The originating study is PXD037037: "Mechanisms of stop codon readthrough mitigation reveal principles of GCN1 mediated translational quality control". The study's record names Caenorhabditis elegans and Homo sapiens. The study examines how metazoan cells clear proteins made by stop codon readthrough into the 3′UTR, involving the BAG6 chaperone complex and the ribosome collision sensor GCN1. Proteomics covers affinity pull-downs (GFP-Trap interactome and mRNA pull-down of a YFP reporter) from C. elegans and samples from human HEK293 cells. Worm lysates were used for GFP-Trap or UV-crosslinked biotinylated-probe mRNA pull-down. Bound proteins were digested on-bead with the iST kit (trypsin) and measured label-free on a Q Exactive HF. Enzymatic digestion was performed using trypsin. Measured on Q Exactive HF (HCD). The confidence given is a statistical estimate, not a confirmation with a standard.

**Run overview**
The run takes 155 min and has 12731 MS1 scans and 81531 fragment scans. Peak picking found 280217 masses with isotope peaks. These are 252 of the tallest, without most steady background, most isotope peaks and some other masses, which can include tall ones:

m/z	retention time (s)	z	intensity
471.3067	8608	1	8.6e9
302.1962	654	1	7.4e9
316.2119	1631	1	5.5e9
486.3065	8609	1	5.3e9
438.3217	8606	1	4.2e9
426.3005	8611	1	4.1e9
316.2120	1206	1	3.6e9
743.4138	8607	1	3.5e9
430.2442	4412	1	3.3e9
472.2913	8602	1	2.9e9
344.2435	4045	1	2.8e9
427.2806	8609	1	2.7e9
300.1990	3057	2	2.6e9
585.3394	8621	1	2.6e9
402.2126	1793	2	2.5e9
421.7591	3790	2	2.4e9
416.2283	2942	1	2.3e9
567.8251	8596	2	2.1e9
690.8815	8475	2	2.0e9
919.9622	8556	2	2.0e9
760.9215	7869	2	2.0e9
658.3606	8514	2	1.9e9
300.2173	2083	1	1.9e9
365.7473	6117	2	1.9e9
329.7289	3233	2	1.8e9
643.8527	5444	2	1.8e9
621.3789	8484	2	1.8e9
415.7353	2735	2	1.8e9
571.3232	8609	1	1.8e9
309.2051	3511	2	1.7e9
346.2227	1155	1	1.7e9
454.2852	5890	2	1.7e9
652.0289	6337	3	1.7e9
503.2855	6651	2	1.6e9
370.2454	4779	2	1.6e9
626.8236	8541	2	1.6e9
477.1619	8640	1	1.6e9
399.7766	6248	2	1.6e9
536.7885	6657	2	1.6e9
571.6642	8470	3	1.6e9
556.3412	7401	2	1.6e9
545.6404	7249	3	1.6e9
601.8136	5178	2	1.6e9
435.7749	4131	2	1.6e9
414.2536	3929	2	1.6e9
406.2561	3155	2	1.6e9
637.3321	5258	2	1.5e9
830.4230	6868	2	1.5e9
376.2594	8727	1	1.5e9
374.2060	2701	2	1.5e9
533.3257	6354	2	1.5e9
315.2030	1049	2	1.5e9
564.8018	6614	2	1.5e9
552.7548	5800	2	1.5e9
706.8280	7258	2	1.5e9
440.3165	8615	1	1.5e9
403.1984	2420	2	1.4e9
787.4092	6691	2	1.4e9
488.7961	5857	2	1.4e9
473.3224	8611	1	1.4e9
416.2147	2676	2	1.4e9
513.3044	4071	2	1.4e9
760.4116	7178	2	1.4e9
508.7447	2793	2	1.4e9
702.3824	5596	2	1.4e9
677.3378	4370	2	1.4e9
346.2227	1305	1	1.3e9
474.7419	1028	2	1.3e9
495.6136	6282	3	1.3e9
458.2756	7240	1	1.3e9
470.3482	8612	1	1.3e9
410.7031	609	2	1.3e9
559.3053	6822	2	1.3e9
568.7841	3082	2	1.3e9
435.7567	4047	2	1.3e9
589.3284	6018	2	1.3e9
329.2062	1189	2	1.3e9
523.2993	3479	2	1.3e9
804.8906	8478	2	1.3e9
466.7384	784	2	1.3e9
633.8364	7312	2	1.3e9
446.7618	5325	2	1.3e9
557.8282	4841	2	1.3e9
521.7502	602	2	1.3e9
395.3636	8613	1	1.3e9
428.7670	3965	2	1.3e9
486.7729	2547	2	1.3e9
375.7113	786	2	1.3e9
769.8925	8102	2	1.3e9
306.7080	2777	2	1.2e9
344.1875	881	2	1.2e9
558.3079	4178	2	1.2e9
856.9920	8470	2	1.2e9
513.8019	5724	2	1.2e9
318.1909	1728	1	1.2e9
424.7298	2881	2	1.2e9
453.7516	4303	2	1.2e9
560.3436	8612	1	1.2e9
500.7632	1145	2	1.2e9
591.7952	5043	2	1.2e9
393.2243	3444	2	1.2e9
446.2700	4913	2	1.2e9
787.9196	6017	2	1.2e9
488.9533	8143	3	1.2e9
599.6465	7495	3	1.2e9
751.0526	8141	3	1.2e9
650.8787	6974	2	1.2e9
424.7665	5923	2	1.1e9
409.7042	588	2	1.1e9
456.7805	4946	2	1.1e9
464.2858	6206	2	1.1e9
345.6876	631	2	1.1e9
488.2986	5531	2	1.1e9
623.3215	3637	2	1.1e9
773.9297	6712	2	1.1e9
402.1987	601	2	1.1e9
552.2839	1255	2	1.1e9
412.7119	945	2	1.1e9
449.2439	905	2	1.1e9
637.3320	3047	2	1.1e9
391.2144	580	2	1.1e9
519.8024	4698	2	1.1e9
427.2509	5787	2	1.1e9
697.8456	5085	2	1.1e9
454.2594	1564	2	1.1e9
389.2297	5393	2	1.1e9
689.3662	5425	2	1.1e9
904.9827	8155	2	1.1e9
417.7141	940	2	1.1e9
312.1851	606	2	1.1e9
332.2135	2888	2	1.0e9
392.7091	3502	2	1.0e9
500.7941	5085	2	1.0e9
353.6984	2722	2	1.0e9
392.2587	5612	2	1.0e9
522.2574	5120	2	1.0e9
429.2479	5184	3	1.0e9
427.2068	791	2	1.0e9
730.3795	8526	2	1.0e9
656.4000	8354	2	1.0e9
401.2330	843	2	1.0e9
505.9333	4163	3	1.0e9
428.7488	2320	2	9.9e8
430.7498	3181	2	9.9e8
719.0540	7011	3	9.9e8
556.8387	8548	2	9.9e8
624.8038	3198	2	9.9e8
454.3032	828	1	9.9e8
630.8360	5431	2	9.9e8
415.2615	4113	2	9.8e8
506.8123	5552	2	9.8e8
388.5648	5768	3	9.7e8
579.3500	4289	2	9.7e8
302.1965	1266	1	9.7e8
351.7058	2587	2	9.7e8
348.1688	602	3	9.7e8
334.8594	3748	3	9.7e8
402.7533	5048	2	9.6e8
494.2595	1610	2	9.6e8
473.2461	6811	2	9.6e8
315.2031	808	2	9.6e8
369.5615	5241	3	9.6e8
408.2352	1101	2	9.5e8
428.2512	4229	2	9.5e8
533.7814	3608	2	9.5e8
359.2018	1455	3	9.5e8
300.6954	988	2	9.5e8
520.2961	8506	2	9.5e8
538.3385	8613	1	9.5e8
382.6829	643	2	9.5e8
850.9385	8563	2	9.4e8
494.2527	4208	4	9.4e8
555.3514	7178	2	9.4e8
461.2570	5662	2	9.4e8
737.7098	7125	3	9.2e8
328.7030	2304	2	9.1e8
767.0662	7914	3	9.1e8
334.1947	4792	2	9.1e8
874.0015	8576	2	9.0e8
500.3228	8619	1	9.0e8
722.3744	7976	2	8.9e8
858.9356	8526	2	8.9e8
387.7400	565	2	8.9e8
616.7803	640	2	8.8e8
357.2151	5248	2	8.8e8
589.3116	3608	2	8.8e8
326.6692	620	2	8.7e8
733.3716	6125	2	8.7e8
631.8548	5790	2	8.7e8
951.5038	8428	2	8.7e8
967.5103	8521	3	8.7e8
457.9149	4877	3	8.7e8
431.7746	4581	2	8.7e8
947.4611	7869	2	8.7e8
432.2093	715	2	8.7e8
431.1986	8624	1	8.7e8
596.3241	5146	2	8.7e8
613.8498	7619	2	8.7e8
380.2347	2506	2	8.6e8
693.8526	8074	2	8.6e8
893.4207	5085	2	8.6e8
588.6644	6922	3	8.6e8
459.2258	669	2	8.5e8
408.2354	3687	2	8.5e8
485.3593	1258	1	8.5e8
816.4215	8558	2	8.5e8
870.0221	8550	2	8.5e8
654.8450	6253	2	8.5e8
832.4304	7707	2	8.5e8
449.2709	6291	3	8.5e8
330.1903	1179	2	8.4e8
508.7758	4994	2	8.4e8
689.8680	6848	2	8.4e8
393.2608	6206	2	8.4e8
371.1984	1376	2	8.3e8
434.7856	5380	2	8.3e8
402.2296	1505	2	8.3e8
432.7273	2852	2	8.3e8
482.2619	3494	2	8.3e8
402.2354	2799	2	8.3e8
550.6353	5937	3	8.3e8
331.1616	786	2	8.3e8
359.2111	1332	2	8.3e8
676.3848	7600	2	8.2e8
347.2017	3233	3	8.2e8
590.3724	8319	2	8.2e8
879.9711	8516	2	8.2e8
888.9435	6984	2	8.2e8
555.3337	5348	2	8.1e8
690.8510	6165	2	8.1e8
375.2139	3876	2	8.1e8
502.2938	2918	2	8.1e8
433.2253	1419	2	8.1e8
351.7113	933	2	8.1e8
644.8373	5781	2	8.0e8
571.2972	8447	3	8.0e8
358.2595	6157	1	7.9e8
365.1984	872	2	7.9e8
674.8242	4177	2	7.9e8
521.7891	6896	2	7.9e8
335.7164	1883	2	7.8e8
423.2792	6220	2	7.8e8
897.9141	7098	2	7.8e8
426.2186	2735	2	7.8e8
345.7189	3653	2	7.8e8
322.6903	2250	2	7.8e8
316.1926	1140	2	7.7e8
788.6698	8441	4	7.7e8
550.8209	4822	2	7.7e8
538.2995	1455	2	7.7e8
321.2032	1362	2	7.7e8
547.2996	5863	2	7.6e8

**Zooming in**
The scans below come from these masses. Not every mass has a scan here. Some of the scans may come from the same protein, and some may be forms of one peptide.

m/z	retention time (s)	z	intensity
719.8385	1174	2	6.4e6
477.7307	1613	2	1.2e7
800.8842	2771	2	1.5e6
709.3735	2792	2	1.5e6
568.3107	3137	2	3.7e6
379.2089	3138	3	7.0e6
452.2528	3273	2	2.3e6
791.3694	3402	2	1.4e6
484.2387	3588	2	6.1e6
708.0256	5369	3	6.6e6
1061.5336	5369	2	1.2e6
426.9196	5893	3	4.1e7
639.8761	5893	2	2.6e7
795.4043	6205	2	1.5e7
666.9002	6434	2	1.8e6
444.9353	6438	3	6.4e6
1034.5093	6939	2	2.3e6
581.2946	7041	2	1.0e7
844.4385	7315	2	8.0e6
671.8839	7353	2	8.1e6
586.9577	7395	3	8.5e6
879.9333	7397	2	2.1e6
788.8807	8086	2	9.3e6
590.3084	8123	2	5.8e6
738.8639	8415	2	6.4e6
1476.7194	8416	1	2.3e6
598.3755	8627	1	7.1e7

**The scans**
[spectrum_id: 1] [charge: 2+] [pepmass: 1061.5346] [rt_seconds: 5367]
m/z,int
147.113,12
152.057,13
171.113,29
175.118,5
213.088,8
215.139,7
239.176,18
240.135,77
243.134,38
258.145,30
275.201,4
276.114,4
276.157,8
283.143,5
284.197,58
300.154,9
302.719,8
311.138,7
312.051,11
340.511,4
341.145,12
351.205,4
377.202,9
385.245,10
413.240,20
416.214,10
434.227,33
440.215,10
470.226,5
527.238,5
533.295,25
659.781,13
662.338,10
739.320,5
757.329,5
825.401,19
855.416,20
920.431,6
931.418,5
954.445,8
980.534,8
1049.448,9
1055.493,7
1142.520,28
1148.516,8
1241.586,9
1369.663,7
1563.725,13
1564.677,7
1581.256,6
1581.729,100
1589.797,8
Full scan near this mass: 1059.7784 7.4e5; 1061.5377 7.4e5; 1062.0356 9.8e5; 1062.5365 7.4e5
What it could be: {"GLLEKPDQVSTEYEVGTEK": "almost certain, 99%"}
Source protein: rRNA biogenesis protein RRP5 (let-716, Q18038)
Peak labels:
m/z 147.113: y1
m/z 276.157: y2
m/z 377.202: y3
m/z 434.227: y4
m/z 533.295: y5
m/z 662.338: y6
m/z 825.401: y7
m/z 954.445: y8
m/z 1055.493: y9
m/z 1142.520: y10
m/z 1241.586: y11
m/z 1369.663: y12
m/z 1581.729: y14
m/z 855.416: y15++
m/z 171.113: b2
m/z 284.197: b3
m/z 413.240: b4
m/z 980.534: b9
m/z 258.145: y2-H2O
m/z 416.214: y4-H2O
m/z 1563.725: y14-H2O
m/z 385.245: a4
m/z 213.088: internal PD
m/z 215.139: internal LE-CO
m/z 243.134: internal LE
m/z 341.145: internal PDQ
m/z 440.215: internal PDQV
m/z 470.226: internal EKPD

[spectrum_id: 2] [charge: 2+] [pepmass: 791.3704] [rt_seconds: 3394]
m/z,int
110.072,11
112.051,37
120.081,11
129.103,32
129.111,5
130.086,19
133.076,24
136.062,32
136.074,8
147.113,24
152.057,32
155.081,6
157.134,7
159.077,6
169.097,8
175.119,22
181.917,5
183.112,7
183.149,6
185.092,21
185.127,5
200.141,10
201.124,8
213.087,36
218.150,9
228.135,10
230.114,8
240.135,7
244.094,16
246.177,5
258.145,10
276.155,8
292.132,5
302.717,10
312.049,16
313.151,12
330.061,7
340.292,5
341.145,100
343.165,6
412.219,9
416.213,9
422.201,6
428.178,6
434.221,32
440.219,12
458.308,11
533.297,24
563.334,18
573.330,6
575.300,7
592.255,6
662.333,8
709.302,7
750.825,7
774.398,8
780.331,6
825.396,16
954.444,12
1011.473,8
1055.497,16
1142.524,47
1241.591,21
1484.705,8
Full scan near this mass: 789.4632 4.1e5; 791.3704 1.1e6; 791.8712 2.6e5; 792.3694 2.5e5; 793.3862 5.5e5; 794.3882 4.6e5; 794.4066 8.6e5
Against scan 1, the neutral mass is about 540.33 Da lighter. The peaks in common include scan 1's y4, y5, y6, y7, y8, y9, y10 and y11.
What it could be: {"PDQVSTEYEVGTEK": "almost certain, 99%"}
Source protein: rRNA biogenesis protein RRP5 (let-716, Q18038)
Peak labels:
m/z 147.113: y1
m/z 276.155: y2
m/z 434.221: y4
m/z 533.297: y5
m/z 662.333: y6
m/z 825.396: y7
m/z 954.444: y8
m/z 1055.497: y9
m/z 1142.524: y10
m/z 1241.591: y11
m/z 213.087: b2
m/z 341.145: b3
m/z 440.219: b4
m/z 129.103: y1-H2O
m/z 130.086: y1-NH3
m/z 258.145: y2-H2O
m/z 416.213: y4-H2O
m/z 422.201: b4-H2O
m/z 185.092: a2
m/z 313.151: a3
m/z 412.219: a4
m/z 159.077: internal GT
m/z 200.141: internal QV-CO
m/z 228.135: internal QV
m/z 244.094: internal DQ
m/z 136.074: imm Y

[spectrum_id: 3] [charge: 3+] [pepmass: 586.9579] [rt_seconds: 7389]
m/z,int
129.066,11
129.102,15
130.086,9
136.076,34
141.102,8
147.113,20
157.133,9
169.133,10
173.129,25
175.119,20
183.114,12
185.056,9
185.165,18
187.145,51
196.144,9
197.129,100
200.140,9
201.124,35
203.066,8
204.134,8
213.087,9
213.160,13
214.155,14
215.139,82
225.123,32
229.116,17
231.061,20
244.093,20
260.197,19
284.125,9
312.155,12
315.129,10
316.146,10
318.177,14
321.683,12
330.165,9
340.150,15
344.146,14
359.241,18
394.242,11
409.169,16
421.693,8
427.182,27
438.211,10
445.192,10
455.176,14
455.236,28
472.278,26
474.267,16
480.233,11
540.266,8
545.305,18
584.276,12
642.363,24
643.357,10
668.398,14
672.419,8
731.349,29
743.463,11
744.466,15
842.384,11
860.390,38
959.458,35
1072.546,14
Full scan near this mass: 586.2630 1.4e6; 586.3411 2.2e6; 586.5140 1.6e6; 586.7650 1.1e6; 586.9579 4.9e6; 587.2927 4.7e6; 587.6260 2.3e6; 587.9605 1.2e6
What it could be: {"ELDDLTLVEFEHNGK": "almost certain, 99%"}
Source protein: rRNA biogenesis protein RRP5 (let-716, Q18038)
Peak labels:
m/z 147.113: y1
m/z 204.134: y2
m/z 318.177: y3
m/z 455.236: y4
m/z 584.276: y5
m/z 731.349: y6
m/z 860.390: y7
m/z 959.458: y8
m/z 480.233: y8++
m/z 1072.546: y9
m/z 129.102: y1-H2O
m/z 130.086: y1-NH3
m/z 438.211: y4-NH3
m/z 842.384: y7-H2O
m/z 421.693: y7-H2O++
m/z 225.123: b2-H2O
m/z 340.150: b3-H2O
m/z 455.176: b4-H2O
m/z 215.139: a2
m/z 330.165: a3
m/z 344.146: internal LDD
m/z 445.192: internal DDLT

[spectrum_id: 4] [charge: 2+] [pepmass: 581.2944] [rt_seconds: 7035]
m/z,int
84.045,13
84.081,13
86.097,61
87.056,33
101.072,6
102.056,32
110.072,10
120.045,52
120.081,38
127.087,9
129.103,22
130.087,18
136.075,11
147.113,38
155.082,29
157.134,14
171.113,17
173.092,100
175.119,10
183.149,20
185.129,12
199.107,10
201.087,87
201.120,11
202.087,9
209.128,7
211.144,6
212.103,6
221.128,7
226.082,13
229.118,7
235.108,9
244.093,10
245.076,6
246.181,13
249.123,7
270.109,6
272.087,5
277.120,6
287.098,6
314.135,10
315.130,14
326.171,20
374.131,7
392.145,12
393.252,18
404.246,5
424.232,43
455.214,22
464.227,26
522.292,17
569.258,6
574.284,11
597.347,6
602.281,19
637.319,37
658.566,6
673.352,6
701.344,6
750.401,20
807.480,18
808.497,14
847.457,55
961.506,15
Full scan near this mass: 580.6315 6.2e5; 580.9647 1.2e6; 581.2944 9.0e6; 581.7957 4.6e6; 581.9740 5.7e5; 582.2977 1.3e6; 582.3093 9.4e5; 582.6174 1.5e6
What it could be: {"AENPLDEFVK": "almost certain, 99%"}
Source protein: rRNA biogenesis protein RRP5 (let-716, Q18038)
Peak labels:
m/z 147.113: y1
m/z 246.181: y2
m/z 393.252: y3
m/z 522.292: y4
m/z 637.319: y5
m/z 750.401: y6
m/z 847.457: y7
m/z 424.232: y7++
m/z 961.506: y8
m/z 201.087: b2
m/z 315.130: b3
m/z 129.103: y1-H2O
m/z 130.087: y1-NH3
m/z 173.092: a2
m/z 183.149: internal PL-CO
m/z 211.144: internal PL
m/z 212.103: internal NP
m/z 226.082: internal EN-H2O
m/z 229.118: internal LD
m/z 244.093: internal EN
m/z 245.076: internal DE
m/z 249.123: internal EF-CO
m/z 277.120: internal EF
m/z 326.171: internal PLD
m/z 392.145: internal DEF
m/z 455.214: internal PLDE
m/z 602.281: internal PLDEF
m/z 84.045: imm E-H2O
m/z 84.081: imm K-NH3
m/z 86.097: imm L/I
m/z 87.056: imm N
m/z 102.056: imm E
m/z 120.081: imm F

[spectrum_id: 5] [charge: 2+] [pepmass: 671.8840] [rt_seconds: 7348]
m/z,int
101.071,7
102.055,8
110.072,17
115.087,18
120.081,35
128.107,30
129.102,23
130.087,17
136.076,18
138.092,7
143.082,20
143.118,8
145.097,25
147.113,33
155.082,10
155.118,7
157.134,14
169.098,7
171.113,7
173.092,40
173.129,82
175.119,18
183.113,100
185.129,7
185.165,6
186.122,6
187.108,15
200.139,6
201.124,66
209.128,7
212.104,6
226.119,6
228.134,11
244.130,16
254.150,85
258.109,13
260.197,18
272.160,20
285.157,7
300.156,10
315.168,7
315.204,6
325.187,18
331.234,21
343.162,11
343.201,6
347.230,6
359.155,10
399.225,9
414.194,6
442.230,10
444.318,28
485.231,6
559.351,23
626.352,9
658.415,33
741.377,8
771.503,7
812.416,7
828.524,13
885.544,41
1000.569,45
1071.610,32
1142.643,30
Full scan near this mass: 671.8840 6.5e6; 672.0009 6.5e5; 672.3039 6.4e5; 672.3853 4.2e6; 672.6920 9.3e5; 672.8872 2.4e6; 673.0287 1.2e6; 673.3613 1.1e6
What it could be: {"VTAADGGIVDLALK": "almost certain, 99%"}
Source protein: rRNA biogenesis protein RRP5 (let-716, Q18038)
Peak labels:
m/z 147.113: y1
m/z 260.197: y2
m/z 331.234: y3
m/z 444.318: y4
m/z 559.351: y5
m/z 658.415: y6
m/z 771.503: y7
m/z 828.524: y8
m/z 885.544: y9
m/z 1000.569: y10
m/z 1071.610: y11
m/z 1142.643: y12
m/z 201.124: b2
m/z 272.160: b3
m/z 343.201: b4
m/z 129.102: y1-H2O
m/z 130.087: y1-NH3
m/z 183.113: b2-H2O
m/z 254.150: b3-H2O
m/z 325.187: b4-H2O
m/z 173.129: a2
m/z 315.204: a4
m/z 115.087: internal AA-CO
m/z 143.082: internal AA
m/z 143.118: internal GI-CO
m/z 145.097: internal TA-CO
m/z 155.082: internal TA-H2O
m/z 157.134: internal LA-CO
m/z 171.113: internal GI
m/z 173.092: internal TA
m/z 185.129: internal LA
m/z 226.119: internal TAA-H2O
m/z 228.134: internal GGI
m/z 244.130: internal TAA
m/z 258.109: internal AAD
m/z 300.156: internal DLA
m/z 343.162: internal DGGI
m/z 359.155: internal TAAD
m/z 399.225: internal VDLA

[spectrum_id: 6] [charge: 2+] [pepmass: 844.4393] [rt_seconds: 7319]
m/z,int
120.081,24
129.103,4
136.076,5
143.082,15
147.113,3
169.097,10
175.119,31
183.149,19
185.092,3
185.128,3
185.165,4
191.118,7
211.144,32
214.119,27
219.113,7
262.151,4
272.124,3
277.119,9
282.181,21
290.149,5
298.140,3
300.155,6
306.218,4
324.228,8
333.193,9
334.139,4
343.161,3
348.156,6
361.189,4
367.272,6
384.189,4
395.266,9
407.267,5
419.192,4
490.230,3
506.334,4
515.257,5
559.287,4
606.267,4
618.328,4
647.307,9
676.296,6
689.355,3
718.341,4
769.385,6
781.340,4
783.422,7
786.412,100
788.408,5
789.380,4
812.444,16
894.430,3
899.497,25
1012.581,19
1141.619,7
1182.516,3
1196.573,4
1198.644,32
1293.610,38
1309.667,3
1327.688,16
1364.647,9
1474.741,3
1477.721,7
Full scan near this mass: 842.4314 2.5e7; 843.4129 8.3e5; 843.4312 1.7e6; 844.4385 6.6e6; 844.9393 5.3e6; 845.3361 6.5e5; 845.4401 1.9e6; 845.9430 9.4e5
What it could be: {"LPLAPSSQLFNEESR": "almost certain, 99%"}
Source protein: Headcase N-terminal domain-containing protein (B0238.9, O16485)
Peak labels:
m/z 175.119: y1
m/z 262.151: y2
m/z 781.340: y6
m/z 894.430: y7
m/z 1293.610: y11
m/z 647.307: y11++
m/z 1364.647: y12
m/z 1477.721: y13
m/z 211.144: b2
m/z 324.228: b3
m/z 395.266: b4
m/z 306.218: b3-H2O
m/z 183.149: a2
m/z 367.272: a4
m/z 272.124: internal PSS
m/z 282.181: internal PLA
m/z 343.161: internal APSS
m/z 120.081: imm F

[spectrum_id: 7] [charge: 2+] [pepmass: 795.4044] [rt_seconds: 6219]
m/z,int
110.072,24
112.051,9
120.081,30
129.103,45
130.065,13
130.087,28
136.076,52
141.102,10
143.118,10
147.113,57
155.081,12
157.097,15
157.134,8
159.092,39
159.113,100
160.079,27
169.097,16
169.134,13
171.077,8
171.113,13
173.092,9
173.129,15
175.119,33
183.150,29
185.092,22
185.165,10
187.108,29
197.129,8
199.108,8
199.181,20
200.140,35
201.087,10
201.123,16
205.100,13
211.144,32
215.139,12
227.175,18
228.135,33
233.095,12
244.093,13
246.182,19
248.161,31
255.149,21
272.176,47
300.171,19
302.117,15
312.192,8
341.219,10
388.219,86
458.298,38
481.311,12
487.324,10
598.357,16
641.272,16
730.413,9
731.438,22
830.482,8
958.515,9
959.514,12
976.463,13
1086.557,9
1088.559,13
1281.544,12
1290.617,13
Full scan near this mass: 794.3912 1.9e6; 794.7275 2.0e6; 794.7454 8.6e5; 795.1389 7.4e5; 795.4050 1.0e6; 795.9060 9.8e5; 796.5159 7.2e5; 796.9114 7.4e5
What it could be: {"WLAEQSNYPIPGSK": "highly likely, 90%"}
Source protein: rRNA biogenesis protein RRP5 (let-716, Q18038)
Peak labels:
m/z 147.113: y1
m/z 388.219: y4
m/z 598.357: y6
m/z 300.171: b2
m/z 129.103: y1-H2O
m/z 130.087: y1-NH3
m/z 272.176: a2
m/z 136.076: imm Y
m/z 159.092: imm W

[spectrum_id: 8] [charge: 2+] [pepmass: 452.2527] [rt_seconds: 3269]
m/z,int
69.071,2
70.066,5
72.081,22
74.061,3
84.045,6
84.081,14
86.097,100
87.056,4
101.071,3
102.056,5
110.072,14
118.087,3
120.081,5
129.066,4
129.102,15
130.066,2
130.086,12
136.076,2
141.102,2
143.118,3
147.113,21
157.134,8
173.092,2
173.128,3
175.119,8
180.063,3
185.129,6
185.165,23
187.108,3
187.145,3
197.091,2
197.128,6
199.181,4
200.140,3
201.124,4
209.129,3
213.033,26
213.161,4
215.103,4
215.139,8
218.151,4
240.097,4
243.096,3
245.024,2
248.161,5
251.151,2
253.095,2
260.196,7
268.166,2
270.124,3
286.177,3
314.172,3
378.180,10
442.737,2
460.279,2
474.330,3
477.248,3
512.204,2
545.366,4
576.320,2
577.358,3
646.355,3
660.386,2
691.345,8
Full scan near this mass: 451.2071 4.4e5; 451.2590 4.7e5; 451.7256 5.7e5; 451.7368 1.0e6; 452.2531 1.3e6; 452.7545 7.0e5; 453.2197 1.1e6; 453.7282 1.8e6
What it could be: {"LVDVVC[Carbamidomethyl]AK": "almost certain, 99%"}
Source protein: rRNA biogenesis protein RRP5 (let-716, Q18038)
Peak labels:
m/z 147.113: y1
m/z 218.151: y2
m/z 378.180: y3
m/z 477.248: y4
m/z 576.320: y5
m/z 691.345: y6
m/z 213.161: b2
m/z 129.102: y1-H2O
m/z 130.086: y1-NH3
m/z 200.140: y2-H2O
m/z 201.124: y2-NH3
m/z 185.165: a2
m/z 187.108: internal VD-CO
m/z 215.103: internal VD
m/z 314.172: internal VDV
m/z 72.081: imm V
m/z 84.081: imm K-NH3
m/z 86.097: imm L/I

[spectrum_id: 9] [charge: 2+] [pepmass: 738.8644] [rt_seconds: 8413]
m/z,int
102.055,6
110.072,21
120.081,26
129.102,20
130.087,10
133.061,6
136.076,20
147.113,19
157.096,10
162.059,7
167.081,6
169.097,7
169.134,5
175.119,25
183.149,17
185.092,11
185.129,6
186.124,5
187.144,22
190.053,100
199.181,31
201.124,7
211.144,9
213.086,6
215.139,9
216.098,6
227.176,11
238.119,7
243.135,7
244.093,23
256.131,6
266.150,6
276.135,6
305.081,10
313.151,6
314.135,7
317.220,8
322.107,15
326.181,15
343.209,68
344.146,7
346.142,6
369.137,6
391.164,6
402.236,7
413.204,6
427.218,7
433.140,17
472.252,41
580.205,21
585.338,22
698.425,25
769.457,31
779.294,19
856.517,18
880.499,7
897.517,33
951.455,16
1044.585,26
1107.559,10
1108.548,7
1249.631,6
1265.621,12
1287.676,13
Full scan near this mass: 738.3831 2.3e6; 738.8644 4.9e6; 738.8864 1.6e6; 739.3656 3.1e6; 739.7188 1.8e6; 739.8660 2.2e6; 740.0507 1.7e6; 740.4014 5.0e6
What it could be: {"[Acetyl]-M[Oxidation]DQFQALIEPAR": "almost certain, 99%"}
Source protein: Protein transport protein Sec61 subunit gamma (sec-61.G, Q19967)
Peak labels:
m/z 175.119: y1
m/z 343.209: y3
m/z 472.252: y4
m/z 585.338: y5
m/z 698.425: y6
m/z 769.457: y7
m/z 897.517: y8
m/z 1044.585: y9
m/z 1287.676: y11
m/z 190.053: b1
m/z 305.081: b2
m/z 433.140: b3
m/z 580.205: b4
m/z 326.181: y3-NH3
m/z 162.059: a1
m/z 169.097: internal PA
m/z 185.129: internal AL
m/z 199.181: internal LI-CO
m/z 215.139: internal IE-CO
m/z 216.098: internal DQ-CO
m/z 227.176: internal LI
m/z 243.135: internal IE
m/z 244.093: internal DQ
m/z 276.135: internal QF
m/z 391.164: internal DQF
m/z 102.055: imm E
m/z 120.081: imm F

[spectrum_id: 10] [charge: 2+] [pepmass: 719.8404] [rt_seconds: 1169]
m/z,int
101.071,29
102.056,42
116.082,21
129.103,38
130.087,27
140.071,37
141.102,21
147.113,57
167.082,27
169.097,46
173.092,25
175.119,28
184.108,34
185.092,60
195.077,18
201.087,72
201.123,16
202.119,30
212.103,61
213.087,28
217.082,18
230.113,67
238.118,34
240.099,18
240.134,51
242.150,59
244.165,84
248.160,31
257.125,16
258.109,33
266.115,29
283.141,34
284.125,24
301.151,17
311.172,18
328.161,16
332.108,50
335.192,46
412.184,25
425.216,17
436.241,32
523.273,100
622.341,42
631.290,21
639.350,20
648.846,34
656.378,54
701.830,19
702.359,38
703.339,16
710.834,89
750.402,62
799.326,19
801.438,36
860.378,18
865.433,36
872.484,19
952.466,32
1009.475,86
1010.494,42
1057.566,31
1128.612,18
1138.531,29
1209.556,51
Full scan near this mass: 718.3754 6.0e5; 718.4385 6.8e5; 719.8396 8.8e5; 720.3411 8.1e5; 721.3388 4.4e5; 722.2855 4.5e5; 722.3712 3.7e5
What it could be: {"QTAEGSDGAVSTSTK": "almost certain, 99%"}
Source protein: rRNA biogenesis protein RRP5 (let-716, Q18038)
Peak labels:
m/z 147.113: y1
m/z 248.160: y2
m/z 335.192: y3
m/z 436.241: y4
m/z 523.273: y5
m/z 622.341: y6
m/z 750.402: y8
m/z 865.433: y9
m/z 952.466: y10
m/z 1009.475: y11
m/z 1138.531: y12
m/z 1209.556: y13
m/z 230.113: b2
m/z 301.151: b3
m/z 129.103: y1-H2O
m/z 130.087: y1-NH3
m/z 212.103: b2-H2O
m/z 213.087: b2-NH3
m/z 283.141: b3-H2O
m/z 284.125: b3-NH3
m/z 412.184: b4-H2O
m/z 799.326: b9-H2O
m/z 101.071: a1
m/z 202.119: a2
m/z 710.834: p-H2O++
m/z 173.092: internal TA
m/z 201.087: internal AE
m/z 240.099: internal AEG-H2O
m/z 258.109: internal AEG
m/z 102.056: imm E

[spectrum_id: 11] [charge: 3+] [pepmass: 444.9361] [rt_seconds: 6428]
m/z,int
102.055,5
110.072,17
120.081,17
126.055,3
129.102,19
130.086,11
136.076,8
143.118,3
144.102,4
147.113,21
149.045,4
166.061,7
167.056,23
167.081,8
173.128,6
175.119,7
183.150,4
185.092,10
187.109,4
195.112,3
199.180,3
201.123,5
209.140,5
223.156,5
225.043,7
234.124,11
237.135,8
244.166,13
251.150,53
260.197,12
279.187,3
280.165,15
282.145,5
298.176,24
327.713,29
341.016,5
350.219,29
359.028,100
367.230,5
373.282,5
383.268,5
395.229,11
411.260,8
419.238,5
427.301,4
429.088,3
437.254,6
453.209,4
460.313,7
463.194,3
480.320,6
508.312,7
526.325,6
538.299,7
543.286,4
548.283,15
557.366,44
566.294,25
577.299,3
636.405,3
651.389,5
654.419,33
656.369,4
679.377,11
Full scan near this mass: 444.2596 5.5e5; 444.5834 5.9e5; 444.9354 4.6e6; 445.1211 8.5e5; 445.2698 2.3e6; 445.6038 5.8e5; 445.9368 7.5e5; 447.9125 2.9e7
What it could be: {"LHVSELPPSLLK": "almost certain, 99%"}
Source protein: rRNA biogenesis protein RRP5 (let-716, Q18038)
Peak labels:
m/z 147.113: y1
m/z 260.197: y2
m/z 373.282: y3
m/z 460.313: y4
m/z 557.366: y5
m/z 279.187: y5++
m/z 654.419: y6
m/z 327.713: y6++
m/z 251.150: b2
m/z 350.219: b3
m/z 437.254: b4
m/z 566.294: b5
m/z 679.377: b6
m/z 129.102: y1-H2O
m/z 130.086: y1-NH3
m/z 636.405: y6-H2O
m/z 419.238: b4-H2O
m/z 548.283: b5-H2O
m/z 223.156: a2
m/z 538.299: a5
m/z 167.081: internal PS-H2O
m/z 173.128: internal SL-CO
m/z 185.092: internal PS
m/z 187.109: internal VS
m/z 195.112: internal PP
m/z 201.123: internal SL
m/z 209.140: internal HV-CO
m/z 237.135: internal HV
m/z 280.165: internal PSL-H2O
m/z 282.145: internal PPS
m/z 298.176: internal PSL
m/z 395.229: internal LPPS
m/z 411.260: internal PSLL
m/z 453.209: internal HVSE
m/z 508.312: internal PPSLL
m/z 102.055: imm E
m/z 110.072: imm H

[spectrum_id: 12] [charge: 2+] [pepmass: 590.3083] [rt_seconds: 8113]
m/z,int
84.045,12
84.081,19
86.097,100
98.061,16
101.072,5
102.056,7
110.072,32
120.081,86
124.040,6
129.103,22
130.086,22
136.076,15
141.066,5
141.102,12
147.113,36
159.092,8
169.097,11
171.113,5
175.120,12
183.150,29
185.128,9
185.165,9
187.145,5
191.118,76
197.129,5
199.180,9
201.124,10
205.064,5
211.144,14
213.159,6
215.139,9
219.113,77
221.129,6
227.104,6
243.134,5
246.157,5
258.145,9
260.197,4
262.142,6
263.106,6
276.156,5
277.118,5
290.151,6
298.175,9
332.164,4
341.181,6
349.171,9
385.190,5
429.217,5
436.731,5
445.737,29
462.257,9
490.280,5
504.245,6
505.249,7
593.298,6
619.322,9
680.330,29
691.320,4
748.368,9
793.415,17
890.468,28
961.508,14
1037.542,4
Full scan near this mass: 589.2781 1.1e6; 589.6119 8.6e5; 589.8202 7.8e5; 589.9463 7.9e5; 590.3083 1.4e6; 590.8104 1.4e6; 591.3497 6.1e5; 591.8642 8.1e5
What it could be: {"AFAPLSMLSDK": "almost certain, 99%"}
Source protein: rRNA biogenesis protein RRP5 (let-716, Q18038)
Peak labels:
m/z 147.113: y1
m/z 262.142: y2
m/z 349.171: y3
m/z 462.257: y4
m/z 593.298: y5
m/z 680.330: y6
m/z 793.415: y7
m/z 890.468: y8
m/z 445.737: y8++
m/z 961.508: y9
m/z 219.113: b2
m/z 290.151: b3
m/z 129.103: y1-H2O
m/z 130.086: y1-NH3
m/z 436.731: y8-H2O++
m/z 191.118: a2
m/z 141.102: internal AP-CO
m/z 169.097: internal AP
m/z 183.150: internal PL-CO
m/z 201.124: internal LS
m/z 211.144: internal PL
m/z 298.175: internal PLS
m/z 332.164: internal LSM
m/z 429.217: internal PLSM
m/z 84.081: imm K-NH3
m/z 86.097: imm L/I
m/z 120.081: imm F

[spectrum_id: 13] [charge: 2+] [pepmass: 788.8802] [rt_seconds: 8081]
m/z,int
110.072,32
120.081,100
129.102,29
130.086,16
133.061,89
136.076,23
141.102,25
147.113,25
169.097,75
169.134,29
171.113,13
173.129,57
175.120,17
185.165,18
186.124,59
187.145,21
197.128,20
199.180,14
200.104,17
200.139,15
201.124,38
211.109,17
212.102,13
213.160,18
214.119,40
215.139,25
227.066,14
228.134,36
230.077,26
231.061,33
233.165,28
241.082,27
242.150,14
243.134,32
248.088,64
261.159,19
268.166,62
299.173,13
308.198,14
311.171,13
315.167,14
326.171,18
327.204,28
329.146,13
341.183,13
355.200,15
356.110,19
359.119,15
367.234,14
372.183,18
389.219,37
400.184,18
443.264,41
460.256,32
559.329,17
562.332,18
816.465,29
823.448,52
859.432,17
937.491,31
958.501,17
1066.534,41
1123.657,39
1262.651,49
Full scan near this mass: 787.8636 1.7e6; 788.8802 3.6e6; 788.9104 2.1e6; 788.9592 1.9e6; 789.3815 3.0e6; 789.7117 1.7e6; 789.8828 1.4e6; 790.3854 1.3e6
What it could be: {"FLQAVADNVLEEDN": "almost certain, 99%"}
Source protein: rRNA biogenesis protein RRP5 (let-716, Q18038)
Peak labels:
m/z 133.061: y1
m/z 248.088: y2
m/z 261.159: b2
m/z 389.219: b3
m/z 460.256: b4
m/z 559.329: b5
m/z 859.432: b8
m/z 958.501: b9
m/z 230.077: y2-H2O
m/z 231.061: y2-NH3
m/z 359.119: y3-H2O
m/z 233.165: a2
m/z 242.150: internal AVA
m/z 299.173: internal QAV
m/z 327.204: internal NVL
m/z 329.146: internal DNV
m/z 400.184: internal VADN
m/z 120.081: imm F

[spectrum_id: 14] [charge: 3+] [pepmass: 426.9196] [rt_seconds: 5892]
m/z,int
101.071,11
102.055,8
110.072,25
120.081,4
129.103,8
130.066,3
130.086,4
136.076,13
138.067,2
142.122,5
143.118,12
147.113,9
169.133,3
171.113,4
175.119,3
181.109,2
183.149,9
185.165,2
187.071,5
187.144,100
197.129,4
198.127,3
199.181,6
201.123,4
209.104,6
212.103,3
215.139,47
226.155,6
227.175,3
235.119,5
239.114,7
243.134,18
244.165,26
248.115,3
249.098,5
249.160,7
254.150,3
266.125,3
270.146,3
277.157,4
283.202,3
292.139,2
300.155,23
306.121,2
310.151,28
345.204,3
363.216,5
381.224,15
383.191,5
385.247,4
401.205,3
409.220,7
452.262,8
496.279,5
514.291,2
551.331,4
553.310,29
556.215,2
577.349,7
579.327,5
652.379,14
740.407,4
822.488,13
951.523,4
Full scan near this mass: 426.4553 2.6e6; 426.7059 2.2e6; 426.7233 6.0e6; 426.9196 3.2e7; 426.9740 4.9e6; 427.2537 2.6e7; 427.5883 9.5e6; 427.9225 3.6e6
What it could be: {"TLLEGLVTAHPK": "almost certain, 99%"}
Source protein: rRNA biogenesis protein RRP5 (let-716, Q18038)
Peak labels:
m/z 147.113: y1
m/z 244.165: y2
m/z 381.224: y3
m/z 452.262: y4
m/z 553.310: y5
m/z 277.157: y5++
m/z 652.379: y6
m/z 822.488: y8
m/z 951.523: y9
m/z 215.139: b2
m/z 514.291: b5
m/z 129.103: y1-H2O
m/z 130.086: y1-NH3
m/z 226.155: y2-H2O
m/z 363.216: y3-H2O
m/z 197.129: b2-H2O
m/z 496.279: b5-H2O
m/z 187.144: a2
m/z 143.118: internal GL-CO
m/z 171.113: internal GL
m/z 181.109: internal AH-CO
m/z 187.071: internal EG
m/z 199.181: internal LL-CO
m/z 201.123: internal VT
m/z 209.104: internal AH
m/z 227.175: internal LL
m/z 235.119: internal HP
m/z 243.134: internal LE
m/z 292.139: internal TAH-H2O
m/z 300.155: internal LEG
m/z 310.151: internal TAH
m/z 385.247: internal LVTA
m/z 409.220: internal VTAH
m/z 102.055: imm E
m/z 110.072: imm H

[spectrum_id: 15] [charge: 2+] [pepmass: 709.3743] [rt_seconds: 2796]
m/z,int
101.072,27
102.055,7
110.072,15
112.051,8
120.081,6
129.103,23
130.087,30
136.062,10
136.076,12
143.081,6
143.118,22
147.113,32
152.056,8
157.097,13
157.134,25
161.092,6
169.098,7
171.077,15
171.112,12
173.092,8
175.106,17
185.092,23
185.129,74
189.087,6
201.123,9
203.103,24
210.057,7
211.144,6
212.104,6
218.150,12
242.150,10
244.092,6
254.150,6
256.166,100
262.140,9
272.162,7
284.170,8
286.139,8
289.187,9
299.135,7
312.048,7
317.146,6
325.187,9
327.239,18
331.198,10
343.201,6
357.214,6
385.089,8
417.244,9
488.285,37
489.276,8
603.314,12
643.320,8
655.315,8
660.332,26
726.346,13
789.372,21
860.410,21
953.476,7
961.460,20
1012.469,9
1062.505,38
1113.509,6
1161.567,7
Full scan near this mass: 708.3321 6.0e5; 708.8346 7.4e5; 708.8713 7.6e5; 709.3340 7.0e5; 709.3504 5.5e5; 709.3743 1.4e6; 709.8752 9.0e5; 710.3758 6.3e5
What it could be: no peptide assigned

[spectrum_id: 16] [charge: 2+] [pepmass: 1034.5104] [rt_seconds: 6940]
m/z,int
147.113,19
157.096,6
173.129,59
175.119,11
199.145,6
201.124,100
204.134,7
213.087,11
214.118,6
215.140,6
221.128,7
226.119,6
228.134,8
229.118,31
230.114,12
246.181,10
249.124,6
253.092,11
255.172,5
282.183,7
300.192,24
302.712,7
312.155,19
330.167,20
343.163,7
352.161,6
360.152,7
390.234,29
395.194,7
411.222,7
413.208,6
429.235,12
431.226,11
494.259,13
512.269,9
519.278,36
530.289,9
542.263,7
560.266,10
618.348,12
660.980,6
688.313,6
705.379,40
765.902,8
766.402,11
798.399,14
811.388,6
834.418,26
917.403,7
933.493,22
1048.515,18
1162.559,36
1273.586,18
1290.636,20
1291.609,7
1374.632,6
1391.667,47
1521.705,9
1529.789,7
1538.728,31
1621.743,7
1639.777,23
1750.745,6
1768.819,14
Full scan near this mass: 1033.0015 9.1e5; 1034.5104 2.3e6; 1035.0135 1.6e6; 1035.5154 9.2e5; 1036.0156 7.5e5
What it could be: {"TVVETFTQNDVESVEGSVK": "almost certain, 99%"}
Source protein: E2F-associated phosphoprotein (CELE_F48E8.2, Q09395)
Peak labels:
m/z 147.113: y1
m/z 246.181: y2
m/z 390.234: y4
m/z 519.278: y5
m/z 618.348: y6
m/z 705.379: y7
m/z 834.418: y8
m/z 933.493: y9
m/z 1048.515: y10
m/z 1162.559: y11
m/z 1290.636: y12
m/z 1391.667: y13
m/z 1538.728: y14
m/z 1639.777: y15
m/z 1768.819: y16
m/z 201.124: b2
m/z 300.192: b3
m/z 429.235: b4
m/z 530.289: b5
m/z 1273.586: y12-NH3
m/z 1374.632: y13-NH3
m/z 1521.705: y14-NH3
m/z 811.388: y15-H2O++
m/z 282.183: b3-H2O
m/z 411.222: b4-H2O
m/z 512.269: b5-H2O
m/z 173.129: a2
m/z 199.145: internal VV
m/z 221.128: internal TF-CO
m/z 229.118: internal VE
m/z 230.114: internal TQ
m/z 249.124: internal TF
m/z 312.155: internal VET-H2O
m/z 330.167: internal VET

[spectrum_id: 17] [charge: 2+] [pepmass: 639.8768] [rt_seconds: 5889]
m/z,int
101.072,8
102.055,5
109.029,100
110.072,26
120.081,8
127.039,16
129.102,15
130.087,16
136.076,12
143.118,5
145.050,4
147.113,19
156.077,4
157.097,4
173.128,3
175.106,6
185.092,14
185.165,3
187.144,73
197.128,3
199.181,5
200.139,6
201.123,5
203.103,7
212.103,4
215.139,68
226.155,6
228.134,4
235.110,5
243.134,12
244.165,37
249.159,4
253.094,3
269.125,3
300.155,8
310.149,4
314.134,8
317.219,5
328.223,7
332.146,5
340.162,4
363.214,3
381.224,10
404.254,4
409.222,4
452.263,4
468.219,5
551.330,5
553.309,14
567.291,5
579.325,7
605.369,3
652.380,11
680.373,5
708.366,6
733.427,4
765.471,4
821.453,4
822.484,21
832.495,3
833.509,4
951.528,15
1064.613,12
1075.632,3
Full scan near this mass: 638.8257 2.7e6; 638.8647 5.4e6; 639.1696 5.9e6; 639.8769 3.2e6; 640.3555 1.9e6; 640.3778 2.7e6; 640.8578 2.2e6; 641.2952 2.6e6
Same neutral mass as scan 14, at another charge and at about the same time. Shared peaks include scan 14's y1, y2, y3, y4, y5, y6, y8 and y9.
What it could be: {"TLLEGLVTAHPK": "almost certain, 99%"}
Source protein: rRNA biogenesis protein RRP5 (let-716, Q18038)
Peak labels:
m/z 147.113: y1
m/z 244.165: y2
m/z 381.224: y3
m/z 452.263: y4
m/z 553.309: y5
m/z 652.380: y6
m/z 765.471: y7
m/z 822.484: y8
m/z 951.528: y9
m/z 1064.613: y10
m/z 215.139: b2
m/z 328.223: b3
m/z 129.102: y1-H2O
m/z 130.087: y1-NH3
m/z 226.155: y2-H2O
m/z 363.214: y3-H2O
m/z 197.128: b2-H2O
m/z 187.144: a2
m/z 173.128: internal VT-CO
m/z 201.123: internal VT
m/z 243.134: internal LE
m/z 300.155: internal LEG
m/z 310.149: internal TAH
m/z 409.222: internal VTAH
m/z 102.055: imm E
m/z 110.072: imm H

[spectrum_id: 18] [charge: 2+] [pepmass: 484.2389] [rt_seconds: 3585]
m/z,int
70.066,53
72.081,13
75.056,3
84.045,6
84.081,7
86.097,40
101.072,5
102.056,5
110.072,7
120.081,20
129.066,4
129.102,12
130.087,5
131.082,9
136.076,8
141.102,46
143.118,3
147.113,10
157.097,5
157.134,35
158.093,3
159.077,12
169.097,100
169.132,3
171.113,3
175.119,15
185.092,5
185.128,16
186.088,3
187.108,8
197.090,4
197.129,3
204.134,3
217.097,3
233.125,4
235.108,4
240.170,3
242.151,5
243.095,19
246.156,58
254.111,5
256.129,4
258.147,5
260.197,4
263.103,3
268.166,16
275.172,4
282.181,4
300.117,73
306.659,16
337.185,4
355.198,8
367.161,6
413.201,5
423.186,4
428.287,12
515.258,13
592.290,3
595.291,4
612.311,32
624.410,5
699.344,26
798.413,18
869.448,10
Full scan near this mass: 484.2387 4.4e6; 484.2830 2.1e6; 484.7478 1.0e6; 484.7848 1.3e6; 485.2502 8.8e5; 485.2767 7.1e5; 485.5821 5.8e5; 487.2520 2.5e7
What it could be: {"FDITSEAGK": "about even, 50%"}
Source protein: Peroxidasin homolog pxn-1 (pxn-1, Q1ENI8), if the peptide is right
Peak labels:
m/z 147.113: y1
m/z 204.134: y2
m/z 275.172: y3
m/z 592.290: y6
m/z 263.103: b2
m/z 129.102: y1-H2O
m/z 130.087: y1-NH3
m/z 187.108: y2-NH3
m/z 258.147: y3-NH3
m/z 235.108: a2
m/z 84.045: imm E-H2O
m/z 84.081: imm K-NH3
m/z 86.097: imm L/I
m/z 102.056: imm E
m/z 120.081: imm F

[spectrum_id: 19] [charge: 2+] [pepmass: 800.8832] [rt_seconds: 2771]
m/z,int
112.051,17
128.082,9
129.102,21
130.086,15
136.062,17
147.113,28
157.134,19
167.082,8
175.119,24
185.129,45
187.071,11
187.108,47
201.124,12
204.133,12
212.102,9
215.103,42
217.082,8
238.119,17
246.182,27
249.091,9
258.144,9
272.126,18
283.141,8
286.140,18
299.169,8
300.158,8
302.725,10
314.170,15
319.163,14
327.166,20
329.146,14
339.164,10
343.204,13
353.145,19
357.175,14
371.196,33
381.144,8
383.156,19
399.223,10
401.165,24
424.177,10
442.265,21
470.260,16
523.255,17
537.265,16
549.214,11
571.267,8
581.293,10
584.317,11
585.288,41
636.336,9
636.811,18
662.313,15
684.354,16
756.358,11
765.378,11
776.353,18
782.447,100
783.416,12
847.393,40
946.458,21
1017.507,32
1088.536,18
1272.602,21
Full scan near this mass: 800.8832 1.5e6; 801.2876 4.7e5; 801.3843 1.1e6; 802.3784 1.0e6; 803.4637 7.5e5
What it could be: {"DVNPSAAVANGQNSEK": "almost certain, 99%"}
Source protein: rRNA biogenesis protein RRP5 (let-716, Q18038)
Peak labels:
m/z 147.113: y1
m/z 662.313: y6
m/z 776.353: y7
m/z 847.393: y8
m/z 946.458: y9
m/z 1017.507: y10
m/z 1088.536: y11
m/z 1272.602: y13
m/z 636.811: y13++
m/z 215.103: b2
m/z 329.146: b3
m/z 129.102: y1-H2O
m/z 130.086: y1-NH3
m/z 258.144: y2-H2O
m/z 187.108: a2
m/z 327.166: internal PSAA

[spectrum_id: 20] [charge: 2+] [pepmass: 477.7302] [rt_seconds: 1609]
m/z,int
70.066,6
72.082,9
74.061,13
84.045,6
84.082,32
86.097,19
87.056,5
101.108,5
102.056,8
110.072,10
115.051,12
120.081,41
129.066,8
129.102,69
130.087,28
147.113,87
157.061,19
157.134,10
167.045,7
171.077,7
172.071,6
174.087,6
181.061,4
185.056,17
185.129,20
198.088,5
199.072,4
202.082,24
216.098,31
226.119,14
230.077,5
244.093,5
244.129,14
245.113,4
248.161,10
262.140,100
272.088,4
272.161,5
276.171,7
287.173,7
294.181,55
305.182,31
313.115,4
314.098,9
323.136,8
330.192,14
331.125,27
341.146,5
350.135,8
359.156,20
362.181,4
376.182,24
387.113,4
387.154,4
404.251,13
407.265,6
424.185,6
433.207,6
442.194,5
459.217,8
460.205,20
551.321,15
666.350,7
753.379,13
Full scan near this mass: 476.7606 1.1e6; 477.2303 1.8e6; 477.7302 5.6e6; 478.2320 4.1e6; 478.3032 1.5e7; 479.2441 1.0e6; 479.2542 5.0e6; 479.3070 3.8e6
What it could be: {"SNSDFVGTK": "almost certain, 99%"}
Source protein: rRNA biogenesis protein RRP5 (let-716, Q18038)
Peak labels:
m/z 147.113: y1
m/z 248.161: y2
m/z 305.182: y3
m/z 404.251: y4
m/z 551.321: y5
m/z 666.350: y6
m/z 753.379: y7
m/z 202.082: b2
m/z 129.102: y1-H2O
m/z 130.087: y1-NH3
m/z 287.173: y3-H2O
m/z 185.056: b2-NH3
m/z 272.088: b3-NH3
m/z 387.113: b4-NH3
m/z 174.087: a2
m/z 350.135: internal SDF
m/z 72.082: imm V
m/z 74.061: imm T
m/z 84.082: imm K-NH3
m/z 87.056: imm N
m/z 101.108: imm K
m/z 120.081: imm F

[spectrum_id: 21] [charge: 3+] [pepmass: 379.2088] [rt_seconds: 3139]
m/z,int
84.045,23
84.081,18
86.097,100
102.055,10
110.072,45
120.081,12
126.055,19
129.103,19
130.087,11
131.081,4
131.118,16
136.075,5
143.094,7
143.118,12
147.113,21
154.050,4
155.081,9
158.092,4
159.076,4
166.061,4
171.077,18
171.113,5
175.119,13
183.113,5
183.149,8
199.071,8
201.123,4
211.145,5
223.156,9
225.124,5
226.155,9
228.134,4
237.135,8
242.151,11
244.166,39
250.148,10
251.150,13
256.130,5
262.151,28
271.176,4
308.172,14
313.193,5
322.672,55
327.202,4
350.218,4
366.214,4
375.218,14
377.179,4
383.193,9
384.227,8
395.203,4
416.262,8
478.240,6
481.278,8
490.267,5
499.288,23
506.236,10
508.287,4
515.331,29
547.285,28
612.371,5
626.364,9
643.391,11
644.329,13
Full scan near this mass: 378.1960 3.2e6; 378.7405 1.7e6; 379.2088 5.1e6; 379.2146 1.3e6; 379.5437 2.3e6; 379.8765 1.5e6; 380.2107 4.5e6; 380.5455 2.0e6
What it could be: {"ESAVHLPGTPK": "almost certain, 99%"}
Source protein: rRNA biogenesis protein RRP5 (let-716, Q18038)
Peak labels:
m/z 147.113: y1
m/z 244.166: y2
m/z 499.288: y5
m/z 250.148: y5++
m/z 612.371: y6
m/z 375.218: y7++
m/z 129.103: y1-H2O
m/z 130.087: y1-NH3
m/z 226.155: y2-H2O
m/z 327.202: y3-H2O
m/z 384.227: y4-H2O
m/z 481.278: y5-H2O
m/z 366.214: y7-H2O++
m/z 199.071: b2-H2O
m/z 506.236: b5-H2O
m/z 102.055: a1
m/z 256.130: internal PGT
m/z 308.172: internal AVH
m/z 350.218: internal VHL
m/z 395.203: internal SAVH
m/z 84.045: imm E-H2O
m/z 84.081: imm K-NH3
m/z 86.097: imm L/I
m/z 110.072: imm H

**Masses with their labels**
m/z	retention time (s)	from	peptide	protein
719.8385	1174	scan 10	QTAEGSDGAVSTSTK	let-716
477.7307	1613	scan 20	SNSDFVGTK	let-716
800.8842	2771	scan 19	DVNPSAAVANGQNSEK	let-716
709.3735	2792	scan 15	unknown	-
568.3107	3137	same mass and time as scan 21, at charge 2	ESAVHLPGTPK	let-716
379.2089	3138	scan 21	ESAVHLPGTPK	let-716
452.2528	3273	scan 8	LVDVVC[Carbamidomethyl]AK	let-716
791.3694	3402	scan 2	PDQVSTEYEVGTEK	let-716
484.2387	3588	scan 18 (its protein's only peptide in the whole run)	FDITSEAGK (only a guess)	pxn-1, if the peptide is right (rests on one peptide)
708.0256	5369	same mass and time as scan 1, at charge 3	GLLEKPDQVSTEYEVGTEK	let-716
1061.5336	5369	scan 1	GLLEKPDQVSTEYEVGTEK	let-716
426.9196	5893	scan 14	TLLEGLVTAHPK	let-716
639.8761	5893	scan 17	TLLEGLVTAHPK	let-716
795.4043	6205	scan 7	WLAEQSNYPIPGSK	let-716
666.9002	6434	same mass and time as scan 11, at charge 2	LHVSELPPSLLK	let-716
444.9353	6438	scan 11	LHVSELPPSLLK	let-716
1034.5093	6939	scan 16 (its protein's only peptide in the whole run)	TVVETFTQNDVESVEGSVK	E2F-associated phosphoprotein (Q09395) (rests on one peptide)
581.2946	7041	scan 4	AENPLDEFVK	let-716
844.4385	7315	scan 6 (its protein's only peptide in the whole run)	LPLAPSSQLFNEESR	Headcase N-terminal domain-containing protein (O16485) (rests on one peptide)
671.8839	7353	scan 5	VTAADGGIVDLALK	let-716
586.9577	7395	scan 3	ELDDLTLVEFEHNGK	let-716
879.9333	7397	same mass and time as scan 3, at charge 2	ELDDLTLVEFEHNGK	let-716
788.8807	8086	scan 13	FLQAVADNVLEEDN	let-716
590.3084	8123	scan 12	AFAPLSMLSDK	let-716
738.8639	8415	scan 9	[Acetyl]-M[Oxidation]DQFQALIEPAR	sec-61.G
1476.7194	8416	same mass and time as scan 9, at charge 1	[Acetyl]-M[Oxidation]DQFQALIEPAR	sec-61.G
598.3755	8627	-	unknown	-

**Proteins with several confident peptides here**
- Scans 1, 2, 3, 4, 5, 7, 8, 10, 11, 12, 13, 14, 17, 19, 20 and 21: 15 peptides of rRNA biogenesis protein RRP5 (let-716, Q18038). These scans cover residues 28-36, 375-393, 454-464, 551-561, 584-599, 808-821, 829-843, 980-994, 1035-1056, 1148-1161, 1246-1253, 1651-1662 and 1730-1743 of its 1743 residues.